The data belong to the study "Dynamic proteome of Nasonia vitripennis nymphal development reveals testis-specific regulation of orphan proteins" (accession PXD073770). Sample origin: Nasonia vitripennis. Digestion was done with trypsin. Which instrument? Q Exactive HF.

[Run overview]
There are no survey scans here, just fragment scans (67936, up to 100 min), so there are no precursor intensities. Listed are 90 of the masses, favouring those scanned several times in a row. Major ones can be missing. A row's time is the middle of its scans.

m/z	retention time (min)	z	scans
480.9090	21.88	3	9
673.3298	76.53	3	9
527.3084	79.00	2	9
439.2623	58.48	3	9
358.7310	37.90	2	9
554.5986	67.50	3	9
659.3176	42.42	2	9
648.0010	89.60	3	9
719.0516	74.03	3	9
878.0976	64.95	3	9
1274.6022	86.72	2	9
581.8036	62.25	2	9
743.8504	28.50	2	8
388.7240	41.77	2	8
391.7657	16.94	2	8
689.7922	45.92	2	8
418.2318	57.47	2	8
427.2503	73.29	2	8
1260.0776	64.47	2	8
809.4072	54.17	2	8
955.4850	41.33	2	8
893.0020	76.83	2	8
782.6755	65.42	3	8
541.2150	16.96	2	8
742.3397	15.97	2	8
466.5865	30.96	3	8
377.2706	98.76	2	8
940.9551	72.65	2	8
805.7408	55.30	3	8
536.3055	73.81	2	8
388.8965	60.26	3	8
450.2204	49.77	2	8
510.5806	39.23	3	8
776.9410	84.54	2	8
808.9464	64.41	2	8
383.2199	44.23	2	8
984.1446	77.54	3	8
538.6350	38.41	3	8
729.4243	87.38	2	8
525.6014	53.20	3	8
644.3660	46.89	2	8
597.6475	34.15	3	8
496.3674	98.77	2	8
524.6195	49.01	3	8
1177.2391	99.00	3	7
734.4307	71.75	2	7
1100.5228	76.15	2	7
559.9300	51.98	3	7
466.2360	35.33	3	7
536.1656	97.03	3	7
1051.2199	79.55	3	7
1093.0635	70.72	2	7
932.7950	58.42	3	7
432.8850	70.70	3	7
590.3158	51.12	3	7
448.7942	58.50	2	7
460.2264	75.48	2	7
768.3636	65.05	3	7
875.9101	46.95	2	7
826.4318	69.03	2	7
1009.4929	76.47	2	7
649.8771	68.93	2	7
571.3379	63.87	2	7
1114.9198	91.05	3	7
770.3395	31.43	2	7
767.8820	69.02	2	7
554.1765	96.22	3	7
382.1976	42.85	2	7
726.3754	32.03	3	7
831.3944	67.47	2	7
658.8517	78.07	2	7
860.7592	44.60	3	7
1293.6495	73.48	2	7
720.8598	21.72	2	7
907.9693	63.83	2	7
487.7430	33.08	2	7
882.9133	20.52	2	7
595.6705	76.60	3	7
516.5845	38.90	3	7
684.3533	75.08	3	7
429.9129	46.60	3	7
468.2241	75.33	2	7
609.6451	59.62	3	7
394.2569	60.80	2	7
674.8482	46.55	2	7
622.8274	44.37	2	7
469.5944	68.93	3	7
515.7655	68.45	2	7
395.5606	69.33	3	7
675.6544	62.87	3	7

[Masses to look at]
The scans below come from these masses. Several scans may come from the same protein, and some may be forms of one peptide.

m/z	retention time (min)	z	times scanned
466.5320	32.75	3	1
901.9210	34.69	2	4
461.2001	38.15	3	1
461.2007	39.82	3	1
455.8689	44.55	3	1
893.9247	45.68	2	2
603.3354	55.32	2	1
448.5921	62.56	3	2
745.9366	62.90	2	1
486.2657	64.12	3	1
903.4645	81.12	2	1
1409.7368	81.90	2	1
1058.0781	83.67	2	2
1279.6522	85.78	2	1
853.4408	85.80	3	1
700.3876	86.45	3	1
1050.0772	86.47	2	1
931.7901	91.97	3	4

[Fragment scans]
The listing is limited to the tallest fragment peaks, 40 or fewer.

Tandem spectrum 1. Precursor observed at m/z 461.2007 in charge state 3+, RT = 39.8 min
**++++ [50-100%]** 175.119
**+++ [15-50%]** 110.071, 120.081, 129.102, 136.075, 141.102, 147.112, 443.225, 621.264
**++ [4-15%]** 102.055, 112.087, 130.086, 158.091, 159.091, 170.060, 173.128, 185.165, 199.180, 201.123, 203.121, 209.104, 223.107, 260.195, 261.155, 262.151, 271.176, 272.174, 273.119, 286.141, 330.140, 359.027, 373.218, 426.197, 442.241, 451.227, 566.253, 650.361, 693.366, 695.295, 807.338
Best match: MM[Oxidation]AHSLEDFER
Confidence in the match: possible, 50%
Runners-up: M[Oxidation]MAHSLEDFER, possible, 40%
Localization is not certain.
Matched peaks (best match):
| m/z | ion |
|---|---|
| 102.055 | immonium E |
| 110.071 | immonium H |
| 112.087 | immonium R-NH3 |
| 120.081 | immonium F |
| 158.091 | y1-NH3 |
| 175.119 | y1 |
| 451.227 | y3 |
| 566.253 | y4 |
| 695.295 | y5 |

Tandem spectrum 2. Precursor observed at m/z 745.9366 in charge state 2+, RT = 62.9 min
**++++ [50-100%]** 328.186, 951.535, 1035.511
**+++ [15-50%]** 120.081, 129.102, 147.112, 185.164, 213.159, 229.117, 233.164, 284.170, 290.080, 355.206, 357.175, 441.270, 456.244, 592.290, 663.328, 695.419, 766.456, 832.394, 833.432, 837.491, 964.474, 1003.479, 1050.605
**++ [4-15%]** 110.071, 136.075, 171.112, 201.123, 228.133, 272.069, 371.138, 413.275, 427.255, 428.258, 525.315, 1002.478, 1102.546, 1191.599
Best match: LDVLVNAAGIAVAHK
Confidence in the match: confident, 99%
Matched peaks:
| m/z | ion |
|---|---|
| 110.071 | immonium H |
| 129.102 | y1-H2O |
| 147.112 | y1 |
| 171.112 | int GI |
| 185.164 | int VL-CO |
| 201.123 | a2 |
| 213.159 | int VL |
| 229.117 | b2 |
| 284.170 | y2 |
| 328.186 | b3 |
| 355.206 | y3 |
| 413.275 | a4 |
| 427.255 | int DVLV |
| 441.270 | b4 |
| 525.315 | y5 |
| 695.419 | y7 |
| 766.456 | y8 |
| 837.491 | y9 |
| 951.535 | y10 |
| 1050.605 | y11 |
Probably mixed in: ADIGVAMGIAGSDVSK (2+), giving b4 357.175, b5 456.244, y6 592.290, y7 663.328, y9 833.432, y10 964.474, y11 1035.511, y13 1191.599

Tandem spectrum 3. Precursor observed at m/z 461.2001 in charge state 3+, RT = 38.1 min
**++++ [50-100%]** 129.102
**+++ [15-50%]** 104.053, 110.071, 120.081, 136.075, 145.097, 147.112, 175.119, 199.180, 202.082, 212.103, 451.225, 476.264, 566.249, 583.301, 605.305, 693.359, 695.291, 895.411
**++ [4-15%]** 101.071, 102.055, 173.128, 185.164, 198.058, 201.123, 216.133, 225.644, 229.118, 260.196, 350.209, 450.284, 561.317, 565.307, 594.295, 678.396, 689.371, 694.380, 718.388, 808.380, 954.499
Best match: MM[Oxidation]AHSLEDFER
Confidence in the match: possible, 55%
Runners-up: M[Oxidation]MAHSLEDFER, possible, 45%
Localization is not certain.
Matched peaks (best match):
| m/z | ion |
|---|---|
| 102.055 | immonium E |
| 104.053 | immonium M |
| 110.071 | immonium H |
| 120.081 | immonium F |
| 175.119 | y1 |
| 451.225 | y3 |
| 566.249 | y4 |
| 695.291 | y5 |
| 808.380 | y6 |
| 895.411 | y7 |

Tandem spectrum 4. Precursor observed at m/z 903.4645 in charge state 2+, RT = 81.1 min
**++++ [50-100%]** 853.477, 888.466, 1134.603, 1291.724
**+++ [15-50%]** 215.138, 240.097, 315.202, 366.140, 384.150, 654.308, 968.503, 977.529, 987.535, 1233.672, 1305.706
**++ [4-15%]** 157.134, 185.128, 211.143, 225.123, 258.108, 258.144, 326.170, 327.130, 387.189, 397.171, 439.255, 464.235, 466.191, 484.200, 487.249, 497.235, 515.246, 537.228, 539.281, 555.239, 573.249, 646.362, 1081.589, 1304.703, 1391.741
Best match: ELGDSAVFVPLDVTSEK
Confidence in the match: probable, 90%
Matched peaks:
| m/z | ion |
|---|---|
| 211.143 | int PL |
| 215.138 | a2 |
| 225.123 | b2-H2O |
| 258.144 | y2-H2O |
| 326.170 | int PLD |
| 397.171 | b4-H2O |
| 464.235 | y4 |
| 484.200 | b5-H2O |
| 555.239 | b6-H2O |
| 573.249 | b6 |
| 654.308 | b7-H2O |
| 888.466 | y8 |
| 987.535 | y9 |
| 1134.603 | y10 |
| 1233.672 | y11 |
| 1304.703 | y12 |
| 1391.741 | y13 |
Probably mixed in: EQSGLPLIDPNVIDPAK (2+), giving b2 258.108, y3 315.202, b5 515.246, y8 853.477, y9 968.503, y10 1081.589, y12 1291.724

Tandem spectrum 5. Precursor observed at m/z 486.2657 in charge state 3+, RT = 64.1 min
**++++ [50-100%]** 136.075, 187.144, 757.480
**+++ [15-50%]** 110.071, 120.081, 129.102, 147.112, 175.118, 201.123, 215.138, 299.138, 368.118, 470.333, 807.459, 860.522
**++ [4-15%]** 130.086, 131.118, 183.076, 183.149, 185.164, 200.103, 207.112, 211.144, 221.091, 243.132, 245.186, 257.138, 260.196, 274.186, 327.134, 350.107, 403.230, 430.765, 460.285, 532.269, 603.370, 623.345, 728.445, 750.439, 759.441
Best match: AQYYAPIKDFLK
Confidence in the match: probable, 90%
Matched peaks:
| m/z | ion |
|---|---|
| 120.081 | immonium F |
| 129.102 | y1-H2O |
| 130.086 | y1-NH3 |
| 136.075 | immonium Y |
| 147.112 | y1 |
| 183.076 | b2-NH3 |
| 200.103 | b2 |
| 260.196 | y2 |
| 430.765 | y7^2+ |
| 860.522 | y7 |

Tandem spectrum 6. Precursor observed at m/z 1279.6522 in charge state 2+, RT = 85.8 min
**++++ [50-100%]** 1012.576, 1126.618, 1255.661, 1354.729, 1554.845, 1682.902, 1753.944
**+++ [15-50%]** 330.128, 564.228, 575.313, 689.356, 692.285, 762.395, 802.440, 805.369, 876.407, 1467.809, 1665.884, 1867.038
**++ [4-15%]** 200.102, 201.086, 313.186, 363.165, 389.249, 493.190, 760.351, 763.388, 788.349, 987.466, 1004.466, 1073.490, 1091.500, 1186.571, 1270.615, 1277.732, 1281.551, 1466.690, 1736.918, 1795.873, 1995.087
Best match: AEEYAQLAQSIVENPLLNGETIR
Confidence in the match: probable, 90%
Matched peaks:
| m/z | ion |
|---|---|
| 200.102 | int AQ |
| 201.086 | b2 |
| 313.186 | int AQL |
| 330.128 | b3 |
| 363.165 | int YAQ |
| 389.249 | y3 |
| 493.190 | b4 |
| 564.228 | b5 |
| 575.313 | y5 |
| 689.356 | y6 |
| 692.285 | b6 |
| 788.349 | b7-NH3 |
| 802.440 | y7 |
| 805.369 | b7 |
| 876.407 | b8 |
| 1004.466 | b9 |
| 1012.576 | y9 |
| 1073.490 | b10-H2O |
| 1091.500 | b10 |
| 1126.618 | y10 |
| 1186.571 | b11-H2O |
| 1255.661 | y11 |
| 1354.729 | y12 |
| 1467.809 | y13 |
| 1554.845 | y14 |
| 1665.884 | y15-NH3 |
| 1682.902 | y15 |
| 1736.918 | y16-NH3 |
| 1753.944 | y16 |
| 1867.038 | y17 |
| 1995.087 | y18 |

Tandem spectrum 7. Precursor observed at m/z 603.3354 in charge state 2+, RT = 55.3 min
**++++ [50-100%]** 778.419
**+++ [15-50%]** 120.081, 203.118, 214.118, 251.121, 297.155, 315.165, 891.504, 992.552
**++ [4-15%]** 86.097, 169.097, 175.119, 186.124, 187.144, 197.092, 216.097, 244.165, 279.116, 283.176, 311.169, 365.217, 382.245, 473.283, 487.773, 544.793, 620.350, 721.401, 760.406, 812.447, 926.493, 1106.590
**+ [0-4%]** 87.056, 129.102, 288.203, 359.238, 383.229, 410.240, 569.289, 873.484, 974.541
Best match: VNTLGTFNAIR
Confidence in the match: confident, 99%
Matched peaks:
| m/z | ion |
|---|---|
| 86.097 | immonium L/I |
| 87.056 | immonium N |
| 120.081 | immonium F |
| 175.119 | y1 |
| 186.124 | a2 |
| 197.092 | b2-NH3 |
| 214.118 | b2 |
| 216.097 | int NT |
| 288.203 | y2 |
| 297.155 | b3-H2O |
| 315.165 | b3 |
| 359.238 | y3 |
| 410.240 | b4-H2O |
| 473.283 | y4 |
| 487.773 | y9-H2O^2+ |
| 544.793 | y10-H2O^2+ |
| 569.289 | b6-NH3 |
| 620.350 | y5 |
| 721.401 | y6 |
| 760.406 | y7-H2O |
| 778.419 | y7 |
| 873.484 | y8-H2O |
| 891.504 | y8 |
| 974.541 | y9-H2O |
| 992.552 | y9 |
| 1106.590 | y10 |

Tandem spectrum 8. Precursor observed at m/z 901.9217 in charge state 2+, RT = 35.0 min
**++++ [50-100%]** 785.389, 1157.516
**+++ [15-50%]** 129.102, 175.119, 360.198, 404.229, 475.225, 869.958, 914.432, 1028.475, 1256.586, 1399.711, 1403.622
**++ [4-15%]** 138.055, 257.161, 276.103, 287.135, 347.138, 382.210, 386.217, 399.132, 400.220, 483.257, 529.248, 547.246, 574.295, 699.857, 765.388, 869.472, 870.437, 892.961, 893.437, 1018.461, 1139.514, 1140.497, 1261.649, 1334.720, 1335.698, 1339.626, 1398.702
Best match: LSAGAM[Oxidation]VENEPNVDGQR
Confidence in the match: confident, 99%
Matched peaks:
| m/z | ion |
|---|---|
| 175.119 | y1 |
| 276.103 | int GAM[Oxidation] |
| 287.135 | int SAGA |
| 347.138 | int AGAM[Oxidation] |
| 360.198 | y3 |
| 382.210 | b5-H2O |
| 400.220 | b5 |
| 475.225 | y4 |
| 483.257 | b6-CH4SO |
| 529.248 | b6-H2O |
| 574.295 | y5 |
| 785.389 | y7 |
| 914.432 | y8 |
| 1028.475 | y9 |
| 1139.514 | y10-H2O |
| 1140.497 | y10-NH3 |
| 1157.516 | y10 |
| 1256.586 | y11 |
| 1339.626 | y12-CH4SO |
| 1403.622 | y12 |

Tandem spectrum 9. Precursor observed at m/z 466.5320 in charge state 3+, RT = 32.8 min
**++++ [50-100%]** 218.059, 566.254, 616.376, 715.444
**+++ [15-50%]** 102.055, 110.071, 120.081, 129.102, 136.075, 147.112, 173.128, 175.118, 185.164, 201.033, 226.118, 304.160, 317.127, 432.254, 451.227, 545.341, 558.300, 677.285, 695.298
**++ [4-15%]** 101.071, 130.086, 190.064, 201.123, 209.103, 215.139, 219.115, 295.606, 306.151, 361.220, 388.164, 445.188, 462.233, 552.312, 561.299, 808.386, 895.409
Best match: M[Oxidation]M[Oxidation]AHSLEDFER
Confidence in the match: confident, 99%
Matched peaks:
| m/z | ion |
|---|---|
| 102.055 | immonium E |
| 110.071 | immonium H |
| 120.081 | immonium F |
| 175.118 | y1 |
| 226.118 | y3^2+ |
| 295.606 | b5^2+ |
| 304.160 | y2 |
| 445.188 | int SLED |
| 451.227 | y3 |
| 566.254 | y4 |
| 677.285 | y5-H2O |
| 695.298 | y5 |
| 808.386 | y6 |
| 895.409 | y7 |

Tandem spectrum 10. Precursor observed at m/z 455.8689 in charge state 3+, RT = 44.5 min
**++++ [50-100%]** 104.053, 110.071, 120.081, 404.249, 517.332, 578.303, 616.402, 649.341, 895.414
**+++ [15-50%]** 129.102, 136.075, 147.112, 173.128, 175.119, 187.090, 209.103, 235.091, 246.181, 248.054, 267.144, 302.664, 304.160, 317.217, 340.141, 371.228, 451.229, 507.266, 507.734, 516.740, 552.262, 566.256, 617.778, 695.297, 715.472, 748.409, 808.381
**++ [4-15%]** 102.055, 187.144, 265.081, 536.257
Against scan 9, this peptide measures about 31.99 Da lighter. Shared peaks include scan 9's y1, y2, y3, y4, y5, y6 and y7.
Best match: MMAHSLEDFER
Confidence in the match: confident, 99%
Matched peaks:
| m/z | ion |
|---|---|
| 102.055 | immonium E |
| 104.053 | immonium M |
| 110.071 | immonium H |
| 120.081 | immonium F |
| 175.119 | y1 |
| 209.103 | int AH |
| 235.091 | a2 |
| 304.160 | y2 |
| 340.141 | int MAH |
| 451.229 | y3 |
| 507.734 | y8-H2O^2+ |
| 516.740 | y8^2+ |
| 552.262 | y9^2+ |
| 566.256 | y4 |
| 617.778 | y10^2+ |
| 695.297 | y5 |
| 808.381 | y6 |
| 895.414 | y7 |
Probably mixed in: LAHANAAVVLSAVK (3+), giving y1 147.112, y2 246.181, y3 317.217, y4 404.249, b5 507.266, y5 517.332, b6 578.303, y6 616.402, b7 649.341, y7 715.472, b8 748.409

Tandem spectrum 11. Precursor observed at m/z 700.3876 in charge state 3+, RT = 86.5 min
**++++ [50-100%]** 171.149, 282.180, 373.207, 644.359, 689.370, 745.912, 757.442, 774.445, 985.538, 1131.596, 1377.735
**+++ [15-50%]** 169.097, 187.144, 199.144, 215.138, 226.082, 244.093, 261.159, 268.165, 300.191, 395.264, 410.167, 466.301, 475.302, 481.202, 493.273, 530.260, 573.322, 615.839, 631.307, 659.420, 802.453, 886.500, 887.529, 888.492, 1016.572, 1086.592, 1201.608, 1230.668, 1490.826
Best match: VVTIAPGLFDTPMLASLPEK
Confidence in the match: confident, 99%
Matched peaks:
| m/z | ion |
|---|---|
| 169.097 | int AP |
| 171.149 | a2 |
| 187.144 | int TI-CO |
| 199.144 | b2 |
| 215.138 | int TI |
| 261.159 | int LF |
| 268.165 | int PGL |
| 282.180 | b3-H2O |
| 300.191 | b3 |
| 373.207 | y3 |
| 395.264 | b4-H2O |
| 466.301 | b5-H2O |
| 493.273 | y9^2+ |
| 530.260 | int PGLFD |
| 573.322 | y5 |
| 631.307 | int PGLFDT |
| 644.359 | y6 |
| 757.442 | y7 |
| 888.492 | y8 |
| 985.538 | y9 |
| 1086.592 | y10 |
| 1201.608 | y11 |
Probably mixed in: ENSPAIIFVDEIDAIATKR (3+), giving b2 244.093, y6 659.420, y7 774.445, y8 887.529, y9 1016.572, y10 1131.596, y11 1230.668, y12 1377.735, y13 1490.826

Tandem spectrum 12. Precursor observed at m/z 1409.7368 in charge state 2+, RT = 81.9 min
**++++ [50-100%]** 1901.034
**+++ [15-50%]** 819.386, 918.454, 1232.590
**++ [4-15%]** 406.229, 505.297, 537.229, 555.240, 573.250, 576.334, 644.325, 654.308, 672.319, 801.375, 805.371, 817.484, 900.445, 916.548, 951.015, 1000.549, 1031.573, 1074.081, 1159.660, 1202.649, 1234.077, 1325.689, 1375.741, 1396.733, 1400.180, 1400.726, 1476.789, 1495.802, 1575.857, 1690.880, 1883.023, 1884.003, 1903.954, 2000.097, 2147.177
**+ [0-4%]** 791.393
Relative to scan 4, this peptide measures about 1012.54 Da heavier. The peaks in common include that scan's b6. Shifted by that mass: that scan's y4 to 1476.789 (y14 here), y8 to 1901.034 (y18 here), y9 to 2000.097 (y19 here).
Best match: ELGDSAVFVPLDVTSEKDVQLAVSTAK
Confidence in the match: confident, 99%
Matched peaks:
| m/z | ion |
|---|---|
| 406.229 | y4 |
| 505.297 | y5 |
| 555.240 | b6-H2O |
| 573.250 | b6 |
| 576.334 | y6 |
| 644.325 | a7 |
| 654.308 | b7-H2O |
| 672.319 | b7 |
| 791.393 | a8 |
| 801.375 | b8-H2O |
| 817.484 | y8 |
| 819.386 | b8 |
| 900.445 | b9-H2O |
| 916.548 | y9 |
| 918.454 | b9 |
| 951.015 | y18^2+ |
| 1000.549 | y19^2+ |
| 1031.573 | y10 |
| 1074.081 | y20^2+ |
| 1159.660 | y11 |
| 1202.649 | y23^2+ |
| 1375.741 | y13 |
| 1400.726 | precursor-H2O^2+ |
| 1476.789 | y14 |
| 1575.857 | y15 |
| 1690.880 | y16 |
| 1883.023 | y18-H2O |
| 1884.003 | y18-NH3 |
| 1901.034 | y18 |
| 2000.097 | y19 |

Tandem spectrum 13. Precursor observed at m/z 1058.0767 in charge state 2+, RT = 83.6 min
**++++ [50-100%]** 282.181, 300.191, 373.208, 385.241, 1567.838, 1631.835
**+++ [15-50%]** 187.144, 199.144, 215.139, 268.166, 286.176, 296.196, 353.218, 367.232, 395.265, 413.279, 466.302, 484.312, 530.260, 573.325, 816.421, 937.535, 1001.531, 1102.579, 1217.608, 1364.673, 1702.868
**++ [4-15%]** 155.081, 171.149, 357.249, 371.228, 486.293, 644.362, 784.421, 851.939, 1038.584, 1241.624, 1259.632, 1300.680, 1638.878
Against scan 11, the neutral mass is about 16.00 Da heavier. The peaks in common include scan 11's b2, b3, y3, y5 and y6. Shifted by that mass: that scan's y9 to 1001.531, y10 to 1102.579, y11 to 1217.608.
Best match: VVTIAPGLFDTPM[Oxidation]LASLPEK
Confidence in the match: confident, 99%
Matched peaks:
| m/z | ion |
|---|---|
| 155.081 | int PG |
| 171.149 | a2 |
| 187.144 | int TI-CO |
| 199.144 | b2 |
| 215.139 | int TI |
| 268.166 | int PGL |
| 282.181 | b3-H2O |
| 286.176 | int TIA |
| 300.191 | b3 |
| 373.208 | y3 |
| 395.265 | b4-H2O |
| 413.279 | b4 |
| 466.302 | b5-H2O |
| 484.312 | b5 |
| 486.293 | y4 |
| 530.260 | int PGLFD |
| 573.325 | y5 |
| 644.362 | y6 |
| 784.421 | y15-CH4SO^2+ |
| 816.421 | y15^2+ |
| 851.939 | y16^2+ |
| 937.535 | y9-CH4SO |
| 1001.531 | y9 |
| 1038.584 | y10-CH4SO |
| 1102.579 | y10 |
| 1217.608 | y11 |
| 1300.680 | y12-CH4SO |
| 1364.673 | y12 |
| 1567.838 | y15-CH4SO |
| 1631.835 | y15 |
| 1638.878 | y16-CH4SO |
| 1702.868 | y16 |

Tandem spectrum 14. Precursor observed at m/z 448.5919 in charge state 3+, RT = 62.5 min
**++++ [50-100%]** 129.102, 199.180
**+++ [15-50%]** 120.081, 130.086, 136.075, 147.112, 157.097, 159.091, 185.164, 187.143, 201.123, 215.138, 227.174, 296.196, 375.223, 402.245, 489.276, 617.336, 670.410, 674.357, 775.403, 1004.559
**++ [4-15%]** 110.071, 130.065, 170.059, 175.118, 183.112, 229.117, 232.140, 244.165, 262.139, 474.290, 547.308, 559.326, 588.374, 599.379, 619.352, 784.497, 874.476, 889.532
Best match: GVVTLVTGGASGLGR
Confidence in the match: confident, 99%
Matched peaks:
| m/z | ion |
|---|---|
| 129.102 | a2 |
| 157.097 | b2 |
| 175.118 | y1 |
| 232.140 | y2 |
| 402.245 | y4 |
| 489.276 | y5 |
| 617.336 | y7 |
| 670.410 | b7 |
| 674.357 | y8 |
| 775.403 | y9 |
| 874.476 | y10 |

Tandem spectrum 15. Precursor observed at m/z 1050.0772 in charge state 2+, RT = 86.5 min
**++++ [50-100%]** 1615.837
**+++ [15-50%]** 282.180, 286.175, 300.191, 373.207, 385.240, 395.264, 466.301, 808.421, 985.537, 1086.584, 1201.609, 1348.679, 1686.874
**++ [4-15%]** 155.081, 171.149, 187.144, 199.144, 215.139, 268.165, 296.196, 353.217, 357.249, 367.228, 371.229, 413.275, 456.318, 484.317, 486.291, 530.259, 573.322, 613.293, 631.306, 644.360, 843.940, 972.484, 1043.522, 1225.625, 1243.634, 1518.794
The same neutral mass as scan 11, at another charge and at about the same time. The peaks in common include scan 11's b2, b3, y3, y5, y6, y9, y10 and y11.
Best match: VVTIAPGLFDTPMLASLPEK
Confidence in the match: confident, 99%
Matched peaks:
| m/z | ion |
|---|---|
| 155.081 | int PG |
| 171.149 | a2 |
| 187.144 | int TI-CO |
| 199.144 | b2 |
| 215.139 | int TI |
| 268.165 | int PGL |
| 282.180 | b3-H2O |
| 286.175 | int TIA |
| 300.191 | b3 |
| 373.207 | y3 |
| 395.264 | b4-H2O |
| 413.275 | b4 |
| 456.318 | a5 |
| 466.301 | b5-H2O |
| 484.317 | b5 |
| 486.291 | y4 |
| 530.259 | int PGLFD |
| 573.322 | y5 |
| 631.306 | int PGLFDT |
| 644.360 | y6 |
| 808.421 | y15^2+ |
| 843.940 | y16^2+ |
| 985.537 | y9 |
| 1086.584 | y10 |
| 1201.609 | y11 |
| 1348.679 | y12 |
| 1518.794 | y14 |
| 1615.837 | y15 |
| 1686.874 | y16 |

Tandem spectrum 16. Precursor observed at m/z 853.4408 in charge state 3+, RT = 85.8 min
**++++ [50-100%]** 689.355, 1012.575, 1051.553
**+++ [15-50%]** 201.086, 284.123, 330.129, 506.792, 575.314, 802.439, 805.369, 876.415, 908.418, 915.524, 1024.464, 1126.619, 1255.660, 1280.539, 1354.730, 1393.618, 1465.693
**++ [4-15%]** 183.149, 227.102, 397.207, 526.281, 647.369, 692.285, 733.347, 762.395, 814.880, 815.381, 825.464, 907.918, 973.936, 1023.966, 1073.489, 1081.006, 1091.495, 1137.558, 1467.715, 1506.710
The same neutral mass as scan 6, in a different charge state and at about the same time. The peaks in common include that scan's b10, y5, y6, y7, y9, y10, y11 and y12.
Best match: AEEYAQLAQSIVENPLLNGETIR
Confidence in the match: confident, 99%
Matched peaks:
| m/z | ion |
|---|---|
| 201.086 | b2 |
| 330.129 | b3 |
| 506.792 | y9^2+ |
| 575.314 | y5 |
| 689.355 | y6 |
| 692.285 | b6 |
| 802.439 | y7 |
| 805.369 | b7 |
| 876.415 | b8 |
| 915.524 | y8 |
| 1012.575 | y9 |
| 1073.489 | b10-H2O |
| 1091.495 | b10 |
| 1126.619 | y10 |
| 1255.660 | y11 |
| 1354.730 | y12 |

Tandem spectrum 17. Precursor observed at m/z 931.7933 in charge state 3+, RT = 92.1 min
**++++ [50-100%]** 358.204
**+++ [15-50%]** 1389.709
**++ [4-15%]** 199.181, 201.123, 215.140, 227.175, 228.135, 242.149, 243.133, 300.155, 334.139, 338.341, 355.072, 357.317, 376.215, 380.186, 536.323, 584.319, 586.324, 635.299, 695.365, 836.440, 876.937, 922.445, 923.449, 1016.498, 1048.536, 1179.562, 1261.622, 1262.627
Best match: unassigned

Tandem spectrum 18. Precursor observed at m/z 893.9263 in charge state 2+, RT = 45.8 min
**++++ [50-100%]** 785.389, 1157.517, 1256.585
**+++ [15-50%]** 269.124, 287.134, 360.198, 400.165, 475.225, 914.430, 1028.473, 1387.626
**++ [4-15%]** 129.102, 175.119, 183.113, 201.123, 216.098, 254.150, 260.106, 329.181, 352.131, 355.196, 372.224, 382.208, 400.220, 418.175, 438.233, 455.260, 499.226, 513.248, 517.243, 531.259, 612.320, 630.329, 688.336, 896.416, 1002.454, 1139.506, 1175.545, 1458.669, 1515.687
Against scan 8, this peptide measures about 15.99 Da lighter. Recurring here: scan 8's y1, y3, y4, y7, y8, y9, y10 and y11. Shifted by that mass: scan 8's y12 to 1387.626.
Best match: LSAGAMVENEPNVDGQR
Confidence in the match: confident, 99%
Matched peaks:
| m/z | ion |
|---|---|
| 175.119 | y1 |
| 183.113 | b2-H2O |
| 201.123 | b2 |
| 216.098 | int SAG |
| 254.150 | b3-H2O |
| 260.106 | int GAM |
| 287.134 | int SAGA |
| 329.181 | b4 |
| 360.198 | y3 |
| 372.224 | a5 |
| 382.208 | b5-H2O |
| 400.220 | b5 |
| 475.225 | y4 |
| 513.248 | b6-H2O |
| 531.259 | b6 |
| 612.320 | b7-H2O |
| 630.329 | b7 |
| 688.336 | y6 |
| 785.389 | y7 |
| 896.416 | y8-H2O |
| 914.430 | y8 |
| 1002.454 | b10 |
| 1028.473 | y9 |
| 1139.506 | y10-H2O |
| 1157.517 | y10 |
| 1256.585 | y11 |
| 1387.626 | y12 |
| 1458.669 | y13 |
| 1515.687 | y14 |

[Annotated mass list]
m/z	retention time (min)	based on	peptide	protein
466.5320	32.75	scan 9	M[Oxidation]M[Oxidation]AHSLEDFER	3-hydroxyacyl-CoA dehydrogenase type-2 (A0A7M7G9I7)
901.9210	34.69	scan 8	LSAGAM[Oxidation]VENEPNVDGQR	3-hydroxyacyl-CoA dehydrogenase type-2 (A0A7M7G9I7)
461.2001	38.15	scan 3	MM[Oxidation]AHSLEDFER (site uncertain)	3-hydroxyacyl-CoA dehydrogenase type-2 (A0A7M7G9I7)
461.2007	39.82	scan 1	MM[Oxidation]AHSLEDFER (site uncertain)	3-hydroxyacyl-CoA dehydrogenase type-2 (A0A7M7G9I7)
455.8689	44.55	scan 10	MMAHSLEDFER	3-hydroxyacyl-CoA dehydrogenase type-2 (A0A7M7G9I7)
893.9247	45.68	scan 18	LSAGAMVENEPNVDGQR	3-hydroxyacyl-CoA dehydrogenase type-2 (A0A7M7G9I7)
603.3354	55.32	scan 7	VNTLGTFNAIR	3-hydroxyacyl-CoA dehydrogenase type-2 (A0A7M7G9I7)
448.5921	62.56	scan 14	GVVTLVTGGASGLGR	3-hydroxyacyl-CoA dehydrogenase type-2 (A0A7M7G9I7)
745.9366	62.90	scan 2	LDVLVNAAGIAVAHK	3-hydroxyacyl-CoA dehydrogenase type-2 (A0A7M7G9I7)
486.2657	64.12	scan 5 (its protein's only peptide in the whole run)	AQYYAPIKDFLK	FERM domain-containing protein (A0A7M7Q6S7) (rests on one peptide)
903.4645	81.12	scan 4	ELGDSAVFVPLDVTSEK	3-hydroxyacyl-CoA dehydrogenase type-2 (A0A7M7G9I7)
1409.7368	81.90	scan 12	ELGDSAVFVPLDVTSEKDVQLAVSTAK	3-hydroxyacyl-CoA dehydrogenase type-2 (A0A7M7G9I7)
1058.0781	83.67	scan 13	VVTIAPGLFDTPM[Oxidation]LASLPEK	3-hydroxyacyl-CoA dehydrogenase type-2 (A0A7M7G9I7)
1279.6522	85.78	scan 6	AEEYAQLAQSIVENPLLNGETIR	3-hydroxyacyl-CoA dehydrogenase type-2 (A0A7M7G9I7)
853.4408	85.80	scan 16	AEEYAQLAQSIVENPLLNGETIR	3-hydroxyacyl-CoA dehydrogenase type-2 (A0A7M7G9I7)
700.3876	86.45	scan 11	VVTIAPGLFDTPMLASLPEK	3-hydroxyacyl-CoA dehydrogenase type-2 (A0A7M7G9I7)
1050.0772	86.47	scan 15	VVTIAPGLFDTPMLASLPEK	3-hydroxyacyl-CoA dehydrogenase type-2 (A0A7M7G9I7)
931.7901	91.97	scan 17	no label	-

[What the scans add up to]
- Scans 1, 2, 3, 4, 6, 7, 8, 9, 10, 11, 12, 13, 14, 15, 16 and 18: 9 peptides of 3-hydroxyacyl-CoA dehydrogenase type-2 (100114736, A0A7M7G9I7). These scans cover residues 4-18, 47-73, 79-93, 100-110, 114-141, 187-206 and 224-246 of its 255 residues.